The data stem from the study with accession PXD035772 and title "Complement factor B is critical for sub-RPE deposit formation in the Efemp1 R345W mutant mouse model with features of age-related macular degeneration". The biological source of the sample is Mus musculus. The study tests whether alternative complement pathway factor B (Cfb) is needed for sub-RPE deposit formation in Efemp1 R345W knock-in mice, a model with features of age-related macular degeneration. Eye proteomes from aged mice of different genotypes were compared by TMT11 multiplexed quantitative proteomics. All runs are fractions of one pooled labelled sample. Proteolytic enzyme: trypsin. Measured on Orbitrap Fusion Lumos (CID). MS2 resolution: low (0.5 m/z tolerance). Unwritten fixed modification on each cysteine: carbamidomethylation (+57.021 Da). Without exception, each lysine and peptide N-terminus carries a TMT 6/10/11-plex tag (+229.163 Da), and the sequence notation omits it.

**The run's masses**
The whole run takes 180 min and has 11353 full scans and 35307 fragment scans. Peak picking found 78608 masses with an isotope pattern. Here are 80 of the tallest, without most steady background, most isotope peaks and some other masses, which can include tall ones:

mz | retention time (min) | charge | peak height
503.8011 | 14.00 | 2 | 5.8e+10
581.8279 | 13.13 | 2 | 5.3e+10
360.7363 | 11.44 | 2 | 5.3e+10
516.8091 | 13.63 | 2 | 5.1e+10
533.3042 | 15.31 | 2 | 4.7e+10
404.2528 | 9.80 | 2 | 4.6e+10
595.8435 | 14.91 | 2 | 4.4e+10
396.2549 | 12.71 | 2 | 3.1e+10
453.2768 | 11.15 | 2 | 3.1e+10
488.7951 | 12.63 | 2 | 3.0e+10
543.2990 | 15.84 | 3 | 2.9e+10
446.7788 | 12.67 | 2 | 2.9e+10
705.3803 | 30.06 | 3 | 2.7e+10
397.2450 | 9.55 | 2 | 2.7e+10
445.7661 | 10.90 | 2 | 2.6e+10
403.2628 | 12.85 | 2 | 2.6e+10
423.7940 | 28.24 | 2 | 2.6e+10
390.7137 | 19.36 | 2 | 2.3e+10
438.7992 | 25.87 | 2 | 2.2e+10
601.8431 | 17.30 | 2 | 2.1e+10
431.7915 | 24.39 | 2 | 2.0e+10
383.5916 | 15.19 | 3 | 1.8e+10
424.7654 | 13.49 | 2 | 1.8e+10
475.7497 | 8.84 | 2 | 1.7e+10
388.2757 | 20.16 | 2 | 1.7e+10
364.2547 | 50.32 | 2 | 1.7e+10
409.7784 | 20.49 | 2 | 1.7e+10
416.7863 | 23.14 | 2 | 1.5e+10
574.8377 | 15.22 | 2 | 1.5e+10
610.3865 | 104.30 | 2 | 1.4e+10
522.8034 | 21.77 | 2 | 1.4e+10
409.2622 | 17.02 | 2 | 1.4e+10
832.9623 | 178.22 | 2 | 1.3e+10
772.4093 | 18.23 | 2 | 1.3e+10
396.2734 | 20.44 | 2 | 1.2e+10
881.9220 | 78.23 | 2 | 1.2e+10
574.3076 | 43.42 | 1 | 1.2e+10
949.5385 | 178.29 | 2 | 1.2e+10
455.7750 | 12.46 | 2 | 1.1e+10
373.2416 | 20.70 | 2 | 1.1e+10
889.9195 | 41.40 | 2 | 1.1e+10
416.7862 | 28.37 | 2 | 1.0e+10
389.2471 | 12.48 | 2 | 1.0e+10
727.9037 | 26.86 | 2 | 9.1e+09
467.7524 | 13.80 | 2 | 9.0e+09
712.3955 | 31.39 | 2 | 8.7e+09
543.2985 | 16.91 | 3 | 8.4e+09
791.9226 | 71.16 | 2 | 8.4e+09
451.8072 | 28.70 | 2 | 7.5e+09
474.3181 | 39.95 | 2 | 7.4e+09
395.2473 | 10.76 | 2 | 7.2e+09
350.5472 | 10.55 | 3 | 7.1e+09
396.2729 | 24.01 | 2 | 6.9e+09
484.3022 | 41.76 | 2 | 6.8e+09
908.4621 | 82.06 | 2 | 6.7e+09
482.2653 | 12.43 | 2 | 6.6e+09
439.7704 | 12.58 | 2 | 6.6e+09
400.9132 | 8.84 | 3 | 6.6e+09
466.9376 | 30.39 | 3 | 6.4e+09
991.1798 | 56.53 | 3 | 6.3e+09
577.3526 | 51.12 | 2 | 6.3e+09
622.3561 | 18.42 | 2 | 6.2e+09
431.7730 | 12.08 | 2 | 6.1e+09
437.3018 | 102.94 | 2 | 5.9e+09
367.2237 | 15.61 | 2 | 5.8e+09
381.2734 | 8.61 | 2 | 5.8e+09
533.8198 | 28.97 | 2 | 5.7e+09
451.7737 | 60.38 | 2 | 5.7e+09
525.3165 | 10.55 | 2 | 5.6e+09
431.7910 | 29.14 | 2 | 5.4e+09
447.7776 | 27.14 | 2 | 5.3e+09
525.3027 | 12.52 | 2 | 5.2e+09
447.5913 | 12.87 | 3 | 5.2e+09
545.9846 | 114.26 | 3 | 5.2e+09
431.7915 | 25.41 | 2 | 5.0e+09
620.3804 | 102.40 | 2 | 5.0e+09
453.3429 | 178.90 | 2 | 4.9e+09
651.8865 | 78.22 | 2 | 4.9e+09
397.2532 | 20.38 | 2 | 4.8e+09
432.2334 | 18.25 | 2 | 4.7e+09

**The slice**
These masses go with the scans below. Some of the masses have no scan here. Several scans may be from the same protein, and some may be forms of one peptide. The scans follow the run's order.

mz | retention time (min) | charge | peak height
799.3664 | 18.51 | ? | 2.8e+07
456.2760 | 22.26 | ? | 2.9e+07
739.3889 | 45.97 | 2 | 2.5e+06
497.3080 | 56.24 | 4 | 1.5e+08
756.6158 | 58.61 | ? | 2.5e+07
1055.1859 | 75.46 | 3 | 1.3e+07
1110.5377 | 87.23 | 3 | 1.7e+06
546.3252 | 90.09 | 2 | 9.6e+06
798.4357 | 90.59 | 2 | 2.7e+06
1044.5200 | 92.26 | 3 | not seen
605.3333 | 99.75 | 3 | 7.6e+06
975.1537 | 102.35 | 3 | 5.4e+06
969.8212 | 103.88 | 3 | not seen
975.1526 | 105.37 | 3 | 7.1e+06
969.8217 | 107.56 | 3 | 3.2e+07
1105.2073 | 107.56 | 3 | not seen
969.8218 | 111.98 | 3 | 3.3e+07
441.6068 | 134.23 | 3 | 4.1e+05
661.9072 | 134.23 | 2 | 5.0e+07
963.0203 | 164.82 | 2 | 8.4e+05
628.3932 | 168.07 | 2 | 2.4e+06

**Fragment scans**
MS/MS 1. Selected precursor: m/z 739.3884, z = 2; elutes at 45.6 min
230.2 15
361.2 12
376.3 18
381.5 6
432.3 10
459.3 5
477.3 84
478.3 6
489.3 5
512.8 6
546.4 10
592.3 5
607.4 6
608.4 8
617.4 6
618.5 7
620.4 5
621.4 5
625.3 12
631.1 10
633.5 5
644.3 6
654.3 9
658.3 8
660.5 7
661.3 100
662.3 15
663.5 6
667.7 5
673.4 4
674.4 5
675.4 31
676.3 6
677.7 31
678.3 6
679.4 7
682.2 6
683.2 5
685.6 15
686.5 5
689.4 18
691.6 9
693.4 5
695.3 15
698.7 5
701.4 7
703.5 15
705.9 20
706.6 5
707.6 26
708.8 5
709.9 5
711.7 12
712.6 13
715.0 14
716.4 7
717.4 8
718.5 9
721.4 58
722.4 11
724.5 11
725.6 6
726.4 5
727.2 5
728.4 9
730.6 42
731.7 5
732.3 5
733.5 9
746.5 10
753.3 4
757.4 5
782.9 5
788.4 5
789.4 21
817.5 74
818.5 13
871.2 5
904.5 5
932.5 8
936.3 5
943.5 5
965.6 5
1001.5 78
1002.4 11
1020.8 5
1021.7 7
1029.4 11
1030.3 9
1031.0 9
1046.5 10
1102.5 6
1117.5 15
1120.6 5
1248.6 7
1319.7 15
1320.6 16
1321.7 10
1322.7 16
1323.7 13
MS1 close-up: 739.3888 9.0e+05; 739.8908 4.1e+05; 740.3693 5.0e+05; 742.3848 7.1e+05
Sequence: MANDAGPDTK
P(correct): 0.99
Explained peaks: {"y1+": 376.3, "y2+": 477.3, "y3+": 592.3, "y4+": 689.4, "y5+": 746.5, "y6+": 817.5, "y7+": 932.5, "y8+": 1046.5, "y9+": 1117.5, "b1+": 361.2, "b2+": 432.3, "b3+": 546.4, "b4+": 661.3, "b5+": 732.3, "b6+": 789.4, "b8+": 1001.5, "b9+": 1102.5, "y2-H2O+": 459.3, "b4-NH3+": 644.3, "p-H2O++": 730.6, "y2+ iso1": 478.3, "b4+ iso1": 662.3, "y6+ iso1": 818.5, "b8+ iso1": 1002.4}

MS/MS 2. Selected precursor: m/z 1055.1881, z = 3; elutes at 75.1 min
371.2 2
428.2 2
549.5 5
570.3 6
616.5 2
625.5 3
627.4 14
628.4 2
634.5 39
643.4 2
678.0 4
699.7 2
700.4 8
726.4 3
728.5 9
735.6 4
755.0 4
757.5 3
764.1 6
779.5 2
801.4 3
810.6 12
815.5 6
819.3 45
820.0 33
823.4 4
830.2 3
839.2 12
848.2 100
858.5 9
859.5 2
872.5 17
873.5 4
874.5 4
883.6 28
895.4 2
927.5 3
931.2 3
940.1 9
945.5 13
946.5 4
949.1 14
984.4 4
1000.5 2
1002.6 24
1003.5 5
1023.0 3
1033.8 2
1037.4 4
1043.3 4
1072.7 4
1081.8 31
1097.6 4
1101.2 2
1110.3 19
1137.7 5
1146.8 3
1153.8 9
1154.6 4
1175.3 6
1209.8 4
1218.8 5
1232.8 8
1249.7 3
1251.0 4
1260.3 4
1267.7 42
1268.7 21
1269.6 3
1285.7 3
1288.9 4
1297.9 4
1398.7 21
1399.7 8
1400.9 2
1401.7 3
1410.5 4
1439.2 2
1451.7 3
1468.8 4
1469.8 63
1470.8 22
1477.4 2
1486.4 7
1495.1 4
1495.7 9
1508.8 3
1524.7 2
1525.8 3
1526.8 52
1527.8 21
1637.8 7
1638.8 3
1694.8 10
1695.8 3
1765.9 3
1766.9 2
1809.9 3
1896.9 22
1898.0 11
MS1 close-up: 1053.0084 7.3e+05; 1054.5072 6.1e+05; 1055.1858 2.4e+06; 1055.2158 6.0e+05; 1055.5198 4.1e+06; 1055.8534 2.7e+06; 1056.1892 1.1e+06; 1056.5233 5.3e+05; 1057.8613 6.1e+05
Sequence: GPTGSAGTSGP[Oxidation]P[Oxidation]GLAGP[Oxidation]P[Oxidation]GSP[Oxidation]GPQGSTGPQGIR
P(correct): 0.75
Explained peaks: {"y5+": 570.3, "y6+": 627.4, "y7+": 728.5, "y8+": 815.5, "y9+": 872.5, "y10+": 1000.5, "y13+": 1267.7, "y13++": 634.5, "y16+": 1524.7, "y17+": 1637.8, "y17++": 819.3, "y18+": 1694.8, "y18++": 848.2, "y19+": 1765.9, "y19++": 883.6, "y23++": 1081.8, "y24++": 1110.3, "y25++": 1153.8, "y27++": 1232.8, "b6+": 700.4, "b7+": 757.5, "b8+": 858.5, "b9+": 945.5, "b10+": 1002.6, "b13+": 1285.7, "b14+": 1398.7, "b15+": 1469.8, "b16+": 1526.8, "b16++": 764.1, "b19+": 1809.9, "b20+": 1896.9, "b20++": 949.1, "b25++": 1175.3, "b32++": 1495.7, "y13-H2O+": 1249.7, "y17-H2O++": 810.6, "y18-H2O++": 839.2, "b9-H2O+": 927.5, "b15-H2O+": 1451.7, "b16-H2O+": 1508.8, "y20++ or b20-H2O++": 940.1, "y6+ iso1": 628.4, "b8+ iso1": 859.5, "y9+ iso1": 873.5, "b9+ iso1": 946.5, "b10+ iso1": 1003.5, "y13+ iso1": 1268.7, "b14+ iso1": 1399.7, "b15+ iso1": 1470.8, "b16+ iso1": 1527.8, "y17+ iso1": 1638.8, "y18+ iso1": 1695.8, "y19+ iso1": 1766.9, "b20+ iso1": 1898.0}

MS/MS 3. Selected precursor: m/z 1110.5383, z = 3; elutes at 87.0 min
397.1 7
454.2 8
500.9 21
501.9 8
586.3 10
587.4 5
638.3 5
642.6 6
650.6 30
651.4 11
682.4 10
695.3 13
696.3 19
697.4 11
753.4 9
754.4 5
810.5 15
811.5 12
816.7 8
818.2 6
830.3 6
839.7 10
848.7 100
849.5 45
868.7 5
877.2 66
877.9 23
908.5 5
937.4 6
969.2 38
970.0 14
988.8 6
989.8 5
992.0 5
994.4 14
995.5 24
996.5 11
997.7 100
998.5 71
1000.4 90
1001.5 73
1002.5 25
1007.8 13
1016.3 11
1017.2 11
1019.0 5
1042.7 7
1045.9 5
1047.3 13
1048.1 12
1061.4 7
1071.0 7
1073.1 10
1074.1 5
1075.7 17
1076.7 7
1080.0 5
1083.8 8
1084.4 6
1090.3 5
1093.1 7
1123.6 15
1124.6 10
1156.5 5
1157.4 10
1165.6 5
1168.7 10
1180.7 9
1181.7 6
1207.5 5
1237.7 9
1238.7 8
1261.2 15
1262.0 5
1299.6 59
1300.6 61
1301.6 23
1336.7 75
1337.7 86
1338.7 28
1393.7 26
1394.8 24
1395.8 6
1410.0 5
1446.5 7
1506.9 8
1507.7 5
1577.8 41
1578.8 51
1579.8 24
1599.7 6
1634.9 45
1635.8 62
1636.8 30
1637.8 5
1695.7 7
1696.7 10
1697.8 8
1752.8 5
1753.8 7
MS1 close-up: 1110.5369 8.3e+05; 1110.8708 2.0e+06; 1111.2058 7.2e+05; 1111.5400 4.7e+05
Sequence: GPQGLQGQQGGVGP[Oxidation]AGPP[Oxidation]GEP[Oxidation]GEP[Oxidation]GPM[Oxidation]GPIGSR
P(correct): 0.45
Other candidates: GPQGLQGQQGGVGP[Oxidation]AGPP[Oxidation]GEP[Oxidation]GEP[Oxidation]GP[Oxidation]MGPIGSR, probability 0.15; GPQGLQGQQGGVGP[Oxidation]AGPP[Oxidation]GEP[Oxidation]GEP[Oxidation]GPMGP[Oxidation]IGSR, probability 0.05
Positional isomers that this scan does not fully resolve.
Explained peaks, taking the likeliest candidate: {"y6+": 586.3, "y8+": 830.3, "y10+": 1000.4, "y10++": 500.9, "y13+": 1299.6, "y13++": 650.6, "y17+": 1695.7, "y17++": 848.7, "y18+": 1752.8, "y18++": 877.2, "y20++": 969.2, "y21++": 997.7, "y22++": 1047.3, "y23++": 1075.7, "b5+": 682.4, "b6+": 810.5, "b8+": 995.5, "b9+": 1123.6, "b10+": 1180.7, "b11+": 1237.7, "b12+": 1336.7, "b13+": 1393.7, "b14+": 1506.9, "b15+": 1577.8, "b16+": 1634.9, "b20++": 1016.3, "b23++": 1165.6, "b23-H2O++": 1156.5, "b8+ iso1": 996.5, "b9+ iso1": 1124.6, "b10+ iso1": 1181.7, "b11+ iso1": 1238.7, "y13+ iso1": 1300.6, "b13+ iso1": 1394.8, "b14+ iso1": 1507.7, "y18+ iso1": 1753.8}

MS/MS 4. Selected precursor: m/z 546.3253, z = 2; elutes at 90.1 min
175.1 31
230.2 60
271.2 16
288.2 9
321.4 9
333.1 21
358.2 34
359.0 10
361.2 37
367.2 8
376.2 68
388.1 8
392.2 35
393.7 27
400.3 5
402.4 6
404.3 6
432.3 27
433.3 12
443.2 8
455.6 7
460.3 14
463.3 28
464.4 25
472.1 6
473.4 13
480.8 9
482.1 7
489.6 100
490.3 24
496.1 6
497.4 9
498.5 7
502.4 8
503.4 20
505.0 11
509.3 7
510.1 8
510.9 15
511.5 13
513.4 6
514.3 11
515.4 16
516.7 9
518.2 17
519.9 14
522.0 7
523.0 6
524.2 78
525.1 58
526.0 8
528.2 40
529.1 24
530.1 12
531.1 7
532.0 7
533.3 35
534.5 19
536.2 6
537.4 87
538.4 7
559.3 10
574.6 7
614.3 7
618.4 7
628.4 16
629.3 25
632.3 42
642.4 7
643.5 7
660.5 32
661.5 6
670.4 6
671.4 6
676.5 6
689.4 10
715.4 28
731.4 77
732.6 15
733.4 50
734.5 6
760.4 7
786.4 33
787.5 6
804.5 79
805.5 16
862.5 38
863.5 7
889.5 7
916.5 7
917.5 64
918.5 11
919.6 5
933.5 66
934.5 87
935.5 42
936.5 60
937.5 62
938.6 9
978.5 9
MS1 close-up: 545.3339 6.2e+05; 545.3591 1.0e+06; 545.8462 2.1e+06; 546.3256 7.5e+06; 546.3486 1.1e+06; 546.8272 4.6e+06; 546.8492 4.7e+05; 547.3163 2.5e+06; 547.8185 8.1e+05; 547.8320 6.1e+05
Sequence: MATVTALR
P(correct): 0.99
Explained peaks: {"y1+": 175.1, "y2+": 288.2, "y4+": 460.3, "y5+": 559.3, "y6+": 660.5, "y7+": 731.4, "b1+": 361.2, "b2+": 432.3, "b3+": 533.3, "b4+": 632.3, "b5+": 733.4, "b6+": 804.5, "b7+": 917.5, "y4-NH3+": 443.2, "y6-H2O+": 642.4, "b3-H2O+": 515.4, "b4-H2O+": 614.3, "b5-H2O+": 715.4, "a1+": 333.1, "a2+": 404.3, "a7+": 889.5, "y2-NH3+ or y5-H2O++": 271.2, "p-H2O++": 537.4, "y6+ iso1": 661.5, "y7+ iso1": 732.6, "b5+ iso1": 734.5, "b6+ iso1": 805.5, "b7+ iso1": 918.5}

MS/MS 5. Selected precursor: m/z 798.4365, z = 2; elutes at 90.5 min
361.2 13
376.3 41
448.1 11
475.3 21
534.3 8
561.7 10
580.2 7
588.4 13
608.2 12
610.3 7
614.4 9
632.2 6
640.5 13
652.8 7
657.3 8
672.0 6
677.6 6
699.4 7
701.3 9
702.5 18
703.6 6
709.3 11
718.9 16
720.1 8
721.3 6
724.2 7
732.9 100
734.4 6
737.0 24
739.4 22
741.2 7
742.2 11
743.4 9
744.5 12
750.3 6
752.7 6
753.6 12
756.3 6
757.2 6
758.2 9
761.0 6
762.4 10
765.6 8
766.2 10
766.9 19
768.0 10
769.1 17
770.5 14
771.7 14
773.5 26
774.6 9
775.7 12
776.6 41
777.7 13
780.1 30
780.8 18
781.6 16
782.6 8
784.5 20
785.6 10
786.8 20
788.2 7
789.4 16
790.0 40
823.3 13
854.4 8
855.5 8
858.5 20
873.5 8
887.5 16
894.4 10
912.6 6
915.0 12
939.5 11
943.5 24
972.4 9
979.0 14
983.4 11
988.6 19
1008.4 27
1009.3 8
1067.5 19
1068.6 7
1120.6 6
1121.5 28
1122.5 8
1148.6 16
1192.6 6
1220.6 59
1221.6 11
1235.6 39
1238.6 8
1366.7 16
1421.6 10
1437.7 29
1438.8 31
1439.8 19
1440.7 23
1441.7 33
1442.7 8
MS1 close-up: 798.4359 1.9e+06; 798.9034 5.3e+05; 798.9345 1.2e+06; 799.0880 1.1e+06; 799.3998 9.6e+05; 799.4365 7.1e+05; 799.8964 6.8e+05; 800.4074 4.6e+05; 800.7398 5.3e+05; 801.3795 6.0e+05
Sequence: MSCTNANLVK
P(correct): 0.99
Explained peaks: {"y1+": 376.3, "y2+": 475.3, "y3+": 588.4, "y4+": 702.5, "y5+": 773.5, "y6+": 887.5, "y7+": 988.6, "y8+": 1148.6, "y9+": 1235.6, "b1+": 361.2, "b3+": 608.2, "b4+": 709.3, "b5+": 823.3, "b6+": 894.4, "b7+": 1008.4, "b8+": 1121.5, "b9+": 1220.6, "a3+": 580.2, "a9+": 1192.6, "p-H2O++": 789.4, "y4+ iso1": 703.6, "y5+ iso1": 774.6, "b7+ iso1": 1009.3, "b8+ iso1": 1122.5, "b9+ iso1": 1221.6}

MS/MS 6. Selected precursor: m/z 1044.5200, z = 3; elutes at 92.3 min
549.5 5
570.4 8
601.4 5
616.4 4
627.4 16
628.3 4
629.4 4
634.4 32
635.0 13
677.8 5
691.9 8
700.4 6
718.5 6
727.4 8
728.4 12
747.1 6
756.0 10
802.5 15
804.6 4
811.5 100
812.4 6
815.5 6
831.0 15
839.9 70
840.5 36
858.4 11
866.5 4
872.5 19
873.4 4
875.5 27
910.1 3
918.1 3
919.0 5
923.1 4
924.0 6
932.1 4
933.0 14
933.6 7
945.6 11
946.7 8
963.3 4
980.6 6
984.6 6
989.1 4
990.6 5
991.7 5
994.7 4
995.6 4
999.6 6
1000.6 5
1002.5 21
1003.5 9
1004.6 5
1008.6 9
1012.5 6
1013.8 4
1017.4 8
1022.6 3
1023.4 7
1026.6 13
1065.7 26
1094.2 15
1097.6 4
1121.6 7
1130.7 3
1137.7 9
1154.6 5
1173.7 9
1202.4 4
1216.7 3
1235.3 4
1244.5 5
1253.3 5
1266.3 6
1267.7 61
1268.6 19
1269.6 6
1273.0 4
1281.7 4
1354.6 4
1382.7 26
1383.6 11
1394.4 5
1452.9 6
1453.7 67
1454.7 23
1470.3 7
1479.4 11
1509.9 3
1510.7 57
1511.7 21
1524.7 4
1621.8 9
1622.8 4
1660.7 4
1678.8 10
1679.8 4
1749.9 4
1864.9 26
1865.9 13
Sequence: GPTGSAGTSGPP[Oxidation]GLAGPP[Oxidation]GSP[Oxidation]GPQGSTGPQGIR
P(correct): 0.70
Explained peaks: {"y5+": 570.4, "y6+": 627.4, "y7+": 728.4, "y8+": 815.5, "y9+": 872.5, "y11+": 1097.6, "y12+": 1154.6, "y13+": 1267.7, "y13++": 634.4, "y14+": 1354.6, "y14++": 677.8, "y16+": 1524.7, "y17+": 1621.8, "y17++": 811.5, "y18+": 1678.8, "y18++": 839.9, "y19+": 1749.9, "y19++": 875.5, "y20++": 932.1, "y22++": 1017.4, "y23++": 1065.7, "y24++": 1094.2, "y25++": 1137.7, "y27++": 1216.7, "b6+": 700.4, "b8+": 858.4, "b9+": 945.6, "b10+": 1002.5, "b14+": 1382.7, "b14++": 691.9, "b15+": 1453.7, "b16+": 1510.7, "b16++": 756.0, "b17++": 804.6, "b20+": 1864.9, "b20++": 933.0, "b24++": 1130.7, "b27++": 1253.3, "b28++": 1281.7, "b32++": 1479.4, "y17-H2O++": 802.5, "y18-H2O++": 831.0, "b10-H2O+": 984.6, "y6+ iso1": 628.3, "y9+ iso1": 873.4, "b9+ iso1": 946.7, "b10+ iso1": 1003.5, "y13+ iso1": 1268.6, "b14+ iso1": 1383.6, "b15+ iso1": 1454.7, "b16+ iso1": 1511.7, "y17+ iso1": 1622.8, "y18+ iso1": 1679.8, "b20+ iso1": 1865.9}

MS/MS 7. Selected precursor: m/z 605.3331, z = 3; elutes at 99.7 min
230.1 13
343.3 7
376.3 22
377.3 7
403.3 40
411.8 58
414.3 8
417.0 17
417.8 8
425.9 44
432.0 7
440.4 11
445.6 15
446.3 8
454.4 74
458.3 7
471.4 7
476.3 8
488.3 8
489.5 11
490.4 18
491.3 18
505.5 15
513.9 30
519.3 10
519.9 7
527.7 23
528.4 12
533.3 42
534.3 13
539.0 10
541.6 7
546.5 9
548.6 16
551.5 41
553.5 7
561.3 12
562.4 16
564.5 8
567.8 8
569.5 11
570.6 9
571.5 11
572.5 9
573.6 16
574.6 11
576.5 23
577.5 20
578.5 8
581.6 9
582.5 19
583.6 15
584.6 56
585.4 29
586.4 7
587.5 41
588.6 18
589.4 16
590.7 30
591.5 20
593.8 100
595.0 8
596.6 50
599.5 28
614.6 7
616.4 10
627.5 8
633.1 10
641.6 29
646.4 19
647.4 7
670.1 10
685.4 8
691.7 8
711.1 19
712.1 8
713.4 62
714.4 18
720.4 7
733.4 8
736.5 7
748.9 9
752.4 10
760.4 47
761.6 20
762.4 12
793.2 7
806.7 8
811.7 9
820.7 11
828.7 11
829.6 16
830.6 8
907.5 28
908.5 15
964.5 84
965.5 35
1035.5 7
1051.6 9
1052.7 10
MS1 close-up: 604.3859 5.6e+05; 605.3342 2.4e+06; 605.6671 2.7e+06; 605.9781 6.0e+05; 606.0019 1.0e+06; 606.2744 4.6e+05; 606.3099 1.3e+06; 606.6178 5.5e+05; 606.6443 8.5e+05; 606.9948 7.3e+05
Sequence: LAGQNHGFNLGTTVR
P(correct): 0.99
Explained peaks: {"y4+": 476.3, "y5+": 533.3, "y6+": 646.4, "y7+": 760.4, "y9+": 964.5, "y10++": 551.5, "y14++": 736.5, "b1+": 343.3, "b2+": 414.3, "b3+": 471.4, "b5+": 713.4, "b6++": 425.9, "b9++": 584.6, "b10++": 641.6, "b11++": 670.1, "b12++": 720.4, "b14++": 820.7, "y4-H2O+": 458.3, "a5+": 685.4, "y8++ or b7++": 454.4, "y8+ or b7+": 907.5, "y5+ iso1": 534.3, "y6+ iso1": 647.4, "b5+ iso1": 714.4, "y7+ iso1": 761.6, "y9+ iso1": 965.5}

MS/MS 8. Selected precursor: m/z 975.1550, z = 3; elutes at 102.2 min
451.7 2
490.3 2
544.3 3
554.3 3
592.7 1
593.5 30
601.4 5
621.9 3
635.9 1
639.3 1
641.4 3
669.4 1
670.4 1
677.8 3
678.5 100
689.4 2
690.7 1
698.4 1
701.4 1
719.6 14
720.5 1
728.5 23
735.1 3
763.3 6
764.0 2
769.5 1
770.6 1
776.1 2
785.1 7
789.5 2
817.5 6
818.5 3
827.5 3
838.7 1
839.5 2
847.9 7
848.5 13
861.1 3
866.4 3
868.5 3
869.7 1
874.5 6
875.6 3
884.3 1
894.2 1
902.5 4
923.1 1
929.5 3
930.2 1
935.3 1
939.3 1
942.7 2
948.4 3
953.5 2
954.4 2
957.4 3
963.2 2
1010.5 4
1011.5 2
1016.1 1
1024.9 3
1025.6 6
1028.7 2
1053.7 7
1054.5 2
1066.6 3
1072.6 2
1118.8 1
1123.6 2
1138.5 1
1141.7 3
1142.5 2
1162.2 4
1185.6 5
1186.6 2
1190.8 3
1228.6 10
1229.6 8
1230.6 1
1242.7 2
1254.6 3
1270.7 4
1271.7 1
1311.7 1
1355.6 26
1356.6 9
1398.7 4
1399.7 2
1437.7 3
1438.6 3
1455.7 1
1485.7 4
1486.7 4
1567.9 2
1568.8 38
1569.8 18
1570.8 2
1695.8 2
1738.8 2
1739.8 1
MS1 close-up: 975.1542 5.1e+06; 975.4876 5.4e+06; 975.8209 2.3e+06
Sequence: GEQGPP[Oxidation]GPTGFQGLP[Oxidation]GP[Oxidation]P[Oxidation]GP[Oxidation]P[Oxidation]GEGGK
P(correct): 0.70
Explained peaks: {"y3+": 490.3, "y7+": 902.5, "y10+": 1185.6, "y10++": 593.5, "y11++": 621.9, "y12+": 1355.6, "y12++": 678.5, "y13++": 735.1, "y14++": 763.3, "y15++": 827.5, "y17++": 929.5, "y22++": 1162.2, "y23++": 1190.8, "y24++": 1254.6, "b3+": 544.3, "b7+": 868.5, "b9+": 1066.6, "b11+": 1270.7, "b12+": 1398.7, "b13++": 728.5, "b14+": 1568.8, "b14++": 785.1, "b16+": 1738.8, "b13-H2O+": 1437.7, "b13-H2O++": 719.6, "b16-H2O++": 861.1, "b7+ iso1": 869.7, "y10+ iso1": 1186.6, "b11+ iso1": 1271.7, "y12+ iso1": 1356.6, "b12+ iso1": 1399.7, "b14+ iso1": 1569.8, "b16+ iso1": 1739.8}

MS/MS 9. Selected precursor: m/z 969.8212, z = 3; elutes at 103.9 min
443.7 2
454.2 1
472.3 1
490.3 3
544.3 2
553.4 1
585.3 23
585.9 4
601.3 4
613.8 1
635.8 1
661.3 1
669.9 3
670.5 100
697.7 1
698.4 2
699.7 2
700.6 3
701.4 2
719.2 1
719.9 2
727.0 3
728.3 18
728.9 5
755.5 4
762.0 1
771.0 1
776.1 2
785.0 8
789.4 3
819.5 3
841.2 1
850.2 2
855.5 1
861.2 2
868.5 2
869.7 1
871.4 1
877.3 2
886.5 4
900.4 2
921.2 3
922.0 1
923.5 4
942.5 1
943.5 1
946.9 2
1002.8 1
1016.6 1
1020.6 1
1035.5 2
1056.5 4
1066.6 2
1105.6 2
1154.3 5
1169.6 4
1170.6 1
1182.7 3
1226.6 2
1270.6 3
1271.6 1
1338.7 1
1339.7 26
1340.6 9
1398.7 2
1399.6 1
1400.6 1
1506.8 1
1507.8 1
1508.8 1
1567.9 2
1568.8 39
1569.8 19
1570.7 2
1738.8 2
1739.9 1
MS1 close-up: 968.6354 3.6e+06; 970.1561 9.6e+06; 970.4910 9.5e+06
Sequence: GEQGPP[Oxidation]GPTGFQGLP[Oxidation]GP[Oxidation]P[Oxidation]GPP[Oxidation]GEGGK
P(correct): 0.70
Explained peaks: {"y3+": 490.3, "y6+": 789.4, "y7+": 886.5, "y9+": 1056.5, "y10+": 1169.6, "y10++": 585.3, "y12+": 1339.7, "y12++": 670.5, "y13++": 727.0, "y14++": 755.5, "y15++": 819.5, "y22++": 1154.3, "y23++": 1182.7, "b3+": 544.3, "b4+": 601.3, "b9+": 1066.6, "b11+": 1270.6, "b12+": 1398.7, "b13++": 728.3, "b14+": 1568.8, "b14++": 785.0, "b16+": 1738.8, "b14-H2O++": 776.1, "b16-H2O++": 861.2, "y10+ iso1": 1170.6, "b11+ iso1": 1271.6, "y12+ iso1": 1340.6, "b12+ iso1": 1399.6, "b14+ iso1": 1569.8, "b16+ iso1": 1739.9}

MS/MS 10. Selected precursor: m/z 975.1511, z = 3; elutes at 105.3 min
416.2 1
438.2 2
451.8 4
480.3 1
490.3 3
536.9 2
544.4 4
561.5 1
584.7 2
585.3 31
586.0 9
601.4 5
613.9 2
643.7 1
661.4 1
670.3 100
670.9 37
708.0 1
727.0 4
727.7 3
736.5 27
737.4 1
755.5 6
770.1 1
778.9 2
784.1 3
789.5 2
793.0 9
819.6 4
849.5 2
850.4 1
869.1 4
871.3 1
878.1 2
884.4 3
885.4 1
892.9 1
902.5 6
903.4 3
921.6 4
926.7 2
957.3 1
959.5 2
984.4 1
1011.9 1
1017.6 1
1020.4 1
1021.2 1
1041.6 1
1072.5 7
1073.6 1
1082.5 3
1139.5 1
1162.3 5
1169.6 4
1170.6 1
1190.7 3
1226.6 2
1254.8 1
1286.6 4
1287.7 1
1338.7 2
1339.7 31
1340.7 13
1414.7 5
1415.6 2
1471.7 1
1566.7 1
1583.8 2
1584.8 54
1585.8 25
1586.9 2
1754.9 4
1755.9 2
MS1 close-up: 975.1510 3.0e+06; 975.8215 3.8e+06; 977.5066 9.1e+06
Sequence: GEQGP[Oxidation]P[Oxidation]GPTGFQGLP[Oxidation]GPP[Oxidation]GP[Oxidation]P[Oxidation]GEGGK
P(correct): 0.45
Other candidates: GEQGPP[Oxidation]GP[Oxidation]TGFQGLP[Oxidation]GPP[Oxidation]GP[Oxidation]P[Oxidation]GEGGK, probability 0.25
Positional isomers that this scan does not fully resolve.
Explained peaks, taking the likeliest candidate: {"y3+": 490.3, "y7+": 902.5, "y7++": 451.8, "y9+": 1072.5, "y10+": 1169.6, "y10++": 585.3, "y11+": 1226.6, "y11++": 613.9, "y12+": 1339.7, "y12++": 670.3, "y13++": 727.0, "y14++": 755.5, "y15++": 819.6, "y17++": 921.6, "y22++": 1162.3, "y23++": 1190.7, "b3+": 544.4, "b9+": 1082.5, "b11+": 1286.6, "b12+": 1414.7, "b13+": 1471.7, "b13++": 736.5, "b14+": 1584.8, "b14++": 793.0, "b16+": 1754.9, "b16++": 878.1, "b17++": 926.7, "b14-H2O++": 784.1, "b16-H2O++": 869.1, "y7+ iso1": 903.4, "y9+ iso1": 1073.6, "y10+ iso1": 1170.6, "b11+ iso1": 1287.7, "y12+ iso1": 1340.7, "b12+ iso1": 1415.6, "b14+ iso1": 1585.8, "b16+ iso1": 1755.9}

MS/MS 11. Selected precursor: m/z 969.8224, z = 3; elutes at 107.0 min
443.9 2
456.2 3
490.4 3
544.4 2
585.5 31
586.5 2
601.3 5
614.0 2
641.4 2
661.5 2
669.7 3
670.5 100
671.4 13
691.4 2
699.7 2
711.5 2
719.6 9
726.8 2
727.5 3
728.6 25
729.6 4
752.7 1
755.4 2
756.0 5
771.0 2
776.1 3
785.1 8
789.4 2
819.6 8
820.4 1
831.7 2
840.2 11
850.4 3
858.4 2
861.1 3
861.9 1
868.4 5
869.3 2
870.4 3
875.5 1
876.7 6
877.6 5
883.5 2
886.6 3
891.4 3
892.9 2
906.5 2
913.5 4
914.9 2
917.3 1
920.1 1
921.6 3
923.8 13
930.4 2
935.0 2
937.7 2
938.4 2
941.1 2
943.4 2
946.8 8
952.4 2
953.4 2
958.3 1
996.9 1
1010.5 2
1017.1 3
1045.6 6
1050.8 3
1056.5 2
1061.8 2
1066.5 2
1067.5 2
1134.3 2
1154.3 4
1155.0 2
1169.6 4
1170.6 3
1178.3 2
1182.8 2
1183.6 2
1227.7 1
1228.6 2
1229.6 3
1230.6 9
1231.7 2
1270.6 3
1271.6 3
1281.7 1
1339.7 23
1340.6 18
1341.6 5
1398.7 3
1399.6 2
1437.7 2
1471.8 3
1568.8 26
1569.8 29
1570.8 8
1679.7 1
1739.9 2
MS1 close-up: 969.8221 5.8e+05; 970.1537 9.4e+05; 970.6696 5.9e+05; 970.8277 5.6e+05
Sequence: GEQGPP[Oxidation]GPTGFQGLP[Oxidation]GP[Oxidation]P[Oxidation]GPP[Oxidation]GEGGK
P(correct): 0.70
Explained peaks: {"y3+": 490.4, "y7+": 886.6, "y7++": 443.9, "y10+": 1169.6, "y10++": 585.5, "y12+": 1339.7, "y12++": 670.5, "y15++": 819.6, "y17++": 921.6, "y22++": 1154.3, "y23++": 1182.8, "b11+": 1270.6, "b12+": 1398.7, "b13++": 728.6, "b14+": 1568.8, "b14++": 785.1, "b7-H2O+": 850.4, "b13-H2O+": 1437.7, "b13-H2O++": 719.6, "b16-H2O++": 861.1, "y10+ iso1": 1170.6, "y12+ iso1": 1340.6, "b12+ iso1": 1399.6, "b14+ iso1": 1569.8}

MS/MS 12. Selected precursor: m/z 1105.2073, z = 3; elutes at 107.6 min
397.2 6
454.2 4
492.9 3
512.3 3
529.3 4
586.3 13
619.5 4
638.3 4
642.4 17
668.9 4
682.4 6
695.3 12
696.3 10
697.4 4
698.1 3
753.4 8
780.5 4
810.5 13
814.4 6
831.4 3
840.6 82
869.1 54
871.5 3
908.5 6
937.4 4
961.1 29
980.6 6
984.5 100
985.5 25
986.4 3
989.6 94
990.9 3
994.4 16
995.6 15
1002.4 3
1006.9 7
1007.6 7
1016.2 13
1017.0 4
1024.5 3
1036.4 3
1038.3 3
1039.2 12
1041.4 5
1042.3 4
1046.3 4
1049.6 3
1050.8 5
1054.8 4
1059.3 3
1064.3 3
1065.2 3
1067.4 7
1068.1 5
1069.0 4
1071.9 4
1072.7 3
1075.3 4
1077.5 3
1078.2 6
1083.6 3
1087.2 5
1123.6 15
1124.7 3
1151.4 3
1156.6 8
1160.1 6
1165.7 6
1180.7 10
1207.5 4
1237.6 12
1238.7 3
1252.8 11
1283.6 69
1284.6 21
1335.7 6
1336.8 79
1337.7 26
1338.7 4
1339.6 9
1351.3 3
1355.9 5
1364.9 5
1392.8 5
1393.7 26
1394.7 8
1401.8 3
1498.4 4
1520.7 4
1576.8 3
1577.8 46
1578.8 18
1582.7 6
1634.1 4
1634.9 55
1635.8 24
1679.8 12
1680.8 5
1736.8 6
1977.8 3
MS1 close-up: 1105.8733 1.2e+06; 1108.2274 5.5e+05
Sequence: GPQGLQGQQGGVGP[Oxidation]AGPP[Oxidation]GEP[Oxidation]GEP[Oxidation]GPMGPIGSR
P(correct): 0.70
Explained peaks: {"y5+": 529.3, "y6+": 586.3, "y8+": 814.4, "y9+": 871.5, "y10+": 984.5, "y10++": 492.9, "y13+": 1283.6, "y13++": 642.4, "y16+": 1582.7, "y17+": 1679.8, "y17++": 840.6, "y18+": 1736.8, "y18++": 869.1, "y20++": 961.1, "y21+": 1977.8, "y21++": 989.6, "y22++": 1039.2, "y25++": 1160.1, "y27++": 1252.8, "y30++": 1401.8, "b5+": 682.4, "b6+": 810.5, "b9+": 1123.6, "b10+": 1180.7, "b11+": 1237.6, "b12+": 1336.8, "b13+": 1393.7, "b15+": 1577.8, "b16+": 1634.9, "b20++": 1016.2, "b23++": 1165.7, "b30++": 1498.4, "b23-H2O++": 1156.6, "y10+ iso1": 985.5, "b9+ iso1": 1124.7, "b11+ iso1": 1238.7, "y13+ iso1": 1284.6, "b12+ iso1": 1337.7, "b15+ iso1": 1578.8, "b16+ iso1": 1635.8, "y17+ iso1": 1680.8}

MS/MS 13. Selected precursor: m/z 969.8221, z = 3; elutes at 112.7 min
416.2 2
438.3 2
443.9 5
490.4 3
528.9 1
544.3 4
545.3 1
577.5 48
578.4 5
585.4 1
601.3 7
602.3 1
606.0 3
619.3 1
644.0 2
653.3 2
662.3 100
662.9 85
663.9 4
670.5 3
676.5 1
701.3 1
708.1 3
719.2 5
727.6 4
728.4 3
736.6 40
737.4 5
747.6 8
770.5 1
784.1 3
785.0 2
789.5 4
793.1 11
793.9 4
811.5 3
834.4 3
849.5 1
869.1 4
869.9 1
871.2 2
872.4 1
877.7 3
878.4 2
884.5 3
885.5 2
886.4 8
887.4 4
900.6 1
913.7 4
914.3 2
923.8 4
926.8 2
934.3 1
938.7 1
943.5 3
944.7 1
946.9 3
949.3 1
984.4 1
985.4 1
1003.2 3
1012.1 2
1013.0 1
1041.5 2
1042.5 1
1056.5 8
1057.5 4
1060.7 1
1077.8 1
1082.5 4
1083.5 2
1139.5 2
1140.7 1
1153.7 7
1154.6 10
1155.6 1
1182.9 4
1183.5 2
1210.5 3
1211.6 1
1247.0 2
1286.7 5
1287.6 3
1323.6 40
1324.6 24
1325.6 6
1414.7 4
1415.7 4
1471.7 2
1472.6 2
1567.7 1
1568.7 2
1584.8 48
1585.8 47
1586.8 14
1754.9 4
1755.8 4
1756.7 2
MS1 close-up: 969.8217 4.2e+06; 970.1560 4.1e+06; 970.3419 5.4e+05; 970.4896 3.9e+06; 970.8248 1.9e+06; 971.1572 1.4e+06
Sequence: GEQGP[Oxidation]P[Oxidation]GPTGFQGLP[Oxidation]GPP[Oxidation]GPP[Oxidation]GEGGK
P(correct): 0.60
Other candidates: GEQGPP[Oxidation]GP[Oxidation]TGFQGLP[Oxidation]GPP[Oxidation]GPP[Oxidation]GEGGK, probability 0.10
Positional isomers that this scan does not fully resolve.
Explained peaks, taking the likeliest candidate: {"y3+": 490.4, "y6+": 789.5, "y7+": 886.4, "y7++": 443.9, "y8+": 943.5, "y9+": 1056.5, "y10+": 1153.7, "y10++": 577.5, "y11+": 1210.5, "y11++": 606.0, "y12+": 1323.6, "y12++": 662.3, "y14++": 747.6, "y15++": 811.5, "y17++": 913.7, "b3+": 544.3, "b7+": 884.5, "b9+": 1082.5, "b11+": 1286.7, "b12+": 1414.7, "b13+": 1471.7, "b13++": 736.6, "b14+": 1584.8, "b14++": 793.1, "b16+": 1754.9, "b16-H2O++": 869.1, "b3+ iso1": 545.3, "b7+ iso1": 885.5, "y7+ iso1": 887.4, "y8+ iso1": 944.7, "y9+ iso1": 1057.5, "b9+ iso1": 1083.5, "y11+ iso1": 1211.6, "b11+ iso1": 1287.6, "y12+ iso1": 1324.6, "b12+ iso1": 1415.7, "b14+ iso1": 1585.8, "b16+ iso1": 1755.8}

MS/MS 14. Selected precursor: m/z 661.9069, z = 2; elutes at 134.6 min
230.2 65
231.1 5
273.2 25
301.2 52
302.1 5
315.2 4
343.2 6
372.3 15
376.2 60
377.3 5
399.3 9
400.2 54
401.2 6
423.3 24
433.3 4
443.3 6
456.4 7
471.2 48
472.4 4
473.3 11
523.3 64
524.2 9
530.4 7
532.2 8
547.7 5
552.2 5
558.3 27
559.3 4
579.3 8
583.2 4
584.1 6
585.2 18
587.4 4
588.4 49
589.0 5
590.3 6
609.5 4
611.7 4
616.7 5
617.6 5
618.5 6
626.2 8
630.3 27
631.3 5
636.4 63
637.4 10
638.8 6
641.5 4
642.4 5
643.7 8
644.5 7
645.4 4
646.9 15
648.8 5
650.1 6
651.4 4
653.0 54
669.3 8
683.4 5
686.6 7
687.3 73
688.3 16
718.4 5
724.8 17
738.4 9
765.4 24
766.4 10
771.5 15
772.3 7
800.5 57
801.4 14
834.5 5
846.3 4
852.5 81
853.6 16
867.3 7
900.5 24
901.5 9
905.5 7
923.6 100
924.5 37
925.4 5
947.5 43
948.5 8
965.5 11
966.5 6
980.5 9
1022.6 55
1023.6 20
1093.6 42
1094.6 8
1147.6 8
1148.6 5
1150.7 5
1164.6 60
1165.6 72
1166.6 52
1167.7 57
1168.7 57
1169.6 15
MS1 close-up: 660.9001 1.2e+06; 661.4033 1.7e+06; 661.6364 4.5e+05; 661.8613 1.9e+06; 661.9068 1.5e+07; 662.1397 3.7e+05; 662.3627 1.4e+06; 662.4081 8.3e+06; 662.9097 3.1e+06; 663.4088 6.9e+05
Sequence: AVASEIFK
P(correct): 0.99
Explained peaks: {"y1+": 376.2, "y2+": 523.3, "y3+": 636.4, "y4+": 765.4, "y5+": 852.5, "y6+": 923.6, "y7+": 1022.6, "b1+": 301.2, "b2+": 400.2, "b3+": 471.2, "b4+": 558.3, "b5+": 687.3, "b6+": 800.5, "b7+": 947.5, "y3-H2O+": 618.5, "y5-H2O+": 834.5, "y6-H2O+": 905.5, "b5-H2O+": 669.3, "a1+": 273.2, "a2+": 372.3, "a3+": 443.3, "p-H2O++": 653.0, "y1+ iso1": 377.3, "b2+ iso1": 401.2, "b3+ iso1": 472.4, "y2+ iso1": 524.2, "b4+ iso1": 559.3, "y3+ iso1": 637.4, "b5+ iso1": 688.3, "y4+ iso1": 766.4, "b6+ iso1": 801.4, "y5+ iso1": 853.6, "y6+ iso1": 924.5, "b7+ iso1": 948.5, "y7+ iso1": 1023.6}

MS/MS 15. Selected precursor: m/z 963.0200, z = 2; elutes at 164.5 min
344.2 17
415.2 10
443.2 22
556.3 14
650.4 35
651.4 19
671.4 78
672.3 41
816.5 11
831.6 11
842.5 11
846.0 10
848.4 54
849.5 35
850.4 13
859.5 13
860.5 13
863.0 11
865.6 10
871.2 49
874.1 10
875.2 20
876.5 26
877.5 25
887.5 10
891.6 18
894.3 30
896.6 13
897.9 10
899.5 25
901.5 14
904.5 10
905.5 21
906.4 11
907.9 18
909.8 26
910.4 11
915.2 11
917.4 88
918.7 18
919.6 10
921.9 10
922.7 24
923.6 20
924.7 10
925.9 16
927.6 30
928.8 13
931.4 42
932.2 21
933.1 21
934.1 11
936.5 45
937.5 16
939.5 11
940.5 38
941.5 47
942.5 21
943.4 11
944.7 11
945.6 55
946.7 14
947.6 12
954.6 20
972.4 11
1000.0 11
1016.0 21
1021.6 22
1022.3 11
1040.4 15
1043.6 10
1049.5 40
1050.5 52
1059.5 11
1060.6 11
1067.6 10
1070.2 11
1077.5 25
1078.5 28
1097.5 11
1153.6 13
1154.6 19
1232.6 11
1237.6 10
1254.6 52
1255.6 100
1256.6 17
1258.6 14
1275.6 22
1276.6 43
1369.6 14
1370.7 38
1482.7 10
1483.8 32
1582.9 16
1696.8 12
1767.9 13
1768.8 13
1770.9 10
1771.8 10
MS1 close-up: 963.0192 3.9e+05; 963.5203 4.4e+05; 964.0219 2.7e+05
Sequence: NVLDTSW[Dioxidation]PTPPPALR
P(correct): 0.90
Explained peaks: {"y6+": 650.4, "y8+": 848.4, "y10+": 1153.6, "y11+": 1254.6, "y12+": 1369.6, "y13+": 1482.7, "b1+": 344.2, "b2+": 443.2, "b3+": 556.3, "b4+": 671.4, "b6+": 859.5, "b7+": 1077.5, "b9+": 1275.6, "y11-NH3+": 1237.6, "b6-NH3+": 842.5, "b7-H2O+": 1059.5, "b9-NH3+": 1258.6, "a2+": 415.2, "y6+ iso1": 651.4, "b4+ iso1": 672.3, "y8+ iso1": 849.5}

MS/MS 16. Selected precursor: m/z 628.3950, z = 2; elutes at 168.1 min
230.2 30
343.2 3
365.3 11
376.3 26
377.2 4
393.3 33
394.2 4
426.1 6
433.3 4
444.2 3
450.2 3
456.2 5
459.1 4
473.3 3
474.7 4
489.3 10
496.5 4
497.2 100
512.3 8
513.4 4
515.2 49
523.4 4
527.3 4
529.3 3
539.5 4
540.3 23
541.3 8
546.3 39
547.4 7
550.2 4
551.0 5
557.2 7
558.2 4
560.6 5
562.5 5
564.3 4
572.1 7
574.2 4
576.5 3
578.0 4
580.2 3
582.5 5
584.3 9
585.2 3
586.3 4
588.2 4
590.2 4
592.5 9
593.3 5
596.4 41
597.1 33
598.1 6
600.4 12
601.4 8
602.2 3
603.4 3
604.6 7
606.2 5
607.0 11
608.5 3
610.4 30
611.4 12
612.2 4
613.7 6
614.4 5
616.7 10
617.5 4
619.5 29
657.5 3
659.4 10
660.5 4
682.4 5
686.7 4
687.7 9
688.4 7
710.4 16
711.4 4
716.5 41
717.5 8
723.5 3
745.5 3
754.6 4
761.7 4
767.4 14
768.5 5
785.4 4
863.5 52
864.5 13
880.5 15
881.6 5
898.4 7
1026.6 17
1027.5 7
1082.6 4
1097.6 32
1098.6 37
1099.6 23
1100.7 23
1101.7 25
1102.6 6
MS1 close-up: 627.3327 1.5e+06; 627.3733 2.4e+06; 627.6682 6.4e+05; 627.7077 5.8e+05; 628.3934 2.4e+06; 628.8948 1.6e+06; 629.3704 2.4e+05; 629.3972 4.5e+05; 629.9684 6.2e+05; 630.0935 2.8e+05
Sequence: YFGLGLK
P(correct): 0.99
Explained peaks: {"y1+": 376.3, "y2+": 489.3, "y3+": 546.3, "y4+": 659.4, "y5+": 716.5, "y6+": 863.5, "b1+": 393.3, "b2+": 540.3, "b4+": 710.4, "b5+": 767.4, "b6+": 880.5, "y3-NH3+": 529.3, "a1+": 365.3, "a2+": 512.3, "a4+": 682.4, "p-H2O++": 619.5, "y1+ iso1": 377.2, "b1+ iso1": 394.2, "b2+ iso1": 541.3, "y3+ iso1": 547.4, "y4+ iso1": 660.5, "b4+ iso1": 711.4, "y5+ iso1": 717.5, "b5+ iso1": 768.5, "y6+ iso1": 864.5, "b6+ iso1": 881.6}

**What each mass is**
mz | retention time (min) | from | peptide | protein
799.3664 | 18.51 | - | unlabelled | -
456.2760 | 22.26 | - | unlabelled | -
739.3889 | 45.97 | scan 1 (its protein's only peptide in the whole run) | MANDAGPDTK | Ddx18 (rests on one peptide)
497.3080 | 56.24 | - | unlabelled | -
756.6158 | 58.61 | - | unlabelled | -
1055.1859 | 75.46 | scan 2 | GPTGSAGTSGP[Oxidation]P[Oxidation]GLAGP[Oxidation]P[Oxidation]GSP[Oxidation]GPQGSTGPQGIR (uncertain) | Col5a2, if the peptide is right
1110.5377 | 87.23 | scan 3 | GPQGLQGQQGGVGP[Oxidation]AGPP[Oxidation]GEP[Oxidation]GEP[Oxidation]GPM[Oxidation]GPIGSR (only a guess) | Col5a2, if the peptide is right
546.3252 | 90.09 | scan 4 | MATVTALR | Aldoa (or a close relative)
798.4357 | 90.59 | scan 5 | MSCTNANLVK | C5
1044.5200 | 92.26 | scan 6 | GPTGSAGTSGPP[Oxidation]GLAGPP[Oxidation]GSP[Oxidation]GPQGSTGPQGIR (uncertain) | Col5a2, if the peptide is right
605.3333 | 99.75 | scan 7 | LAGQNHGFNLGTTVR | Gbp7
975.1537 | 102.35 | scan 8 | GEQGPP[Oxidation]GPTGFQGLP[Oxidation]GP[Oxidation]P[Oxidation]GP[Oxidation]P[Oxidation]GEGGK (uncertain) | Col5a2, if the peptide is right
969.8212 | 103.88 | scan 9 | GEQGPP[Oxidation]GPTGFQGLP[Oxidation]GP[Oxidation]P[Oxidation]GPP[Oxidation]GEGGK (uncertain) | Col5a2, if the peptide is right
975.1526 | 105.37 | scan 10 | GEQGP[Oxidation]P[Oxidation]GPTGFQGLP[Oxidation]GPP[Oxidation]GP[Oxidation]P[Oxidation]GEGGK (only a guess) | Col5a2, if the peptide is right
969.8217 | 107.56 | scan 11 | GEQGPP[Oxidation]GPTGFQGLP[Oxidation]GP[Oxidation]P[Oxidation]GPP[Oxidation]GEGGK (uncertain) | Col5a2, if the peptide is right
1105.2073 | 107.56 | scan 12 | GPQGLQGQQGGVGP[Oxidation]AGPP[Oxidation]GEP[Oxidation]GEP[Oxidation]GPMGPIGSR (uncertain) | Col5a2, if the peptide is right
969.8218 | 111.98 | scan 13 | GEQGP[Oxidation]P[Oxidation]GPTGFQGLP[Oxidation]GPP[Oxidation]GPP[Oxidation]GEGGK (uncertain) | Col5a2, if the peptide is right
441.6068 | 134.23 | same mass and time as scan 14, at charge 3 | AVASEIFK | Myo1c
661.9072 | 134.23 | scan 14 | AVASEIFK | Myo1c
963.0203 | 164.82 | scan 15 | NVLDTSW[Dioxidation]PTPPPALR | Myo1c
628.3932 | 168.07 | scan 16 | YFGLGLK | Gbp7

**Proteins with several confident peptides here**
- Scans 7 and 16: 2 peptides of Guanylate-binding protein 7 (Gbp7, Q91Z40). These scans cover residues 58-72 and 614-620 of its 638 residues.
- Scans 14 and 15: 2 peptides of Unconventional myosin-Ic (Myo1c, Q9WTI7). These scans cover residues 827-841 and 875-882 of its 1063 residues.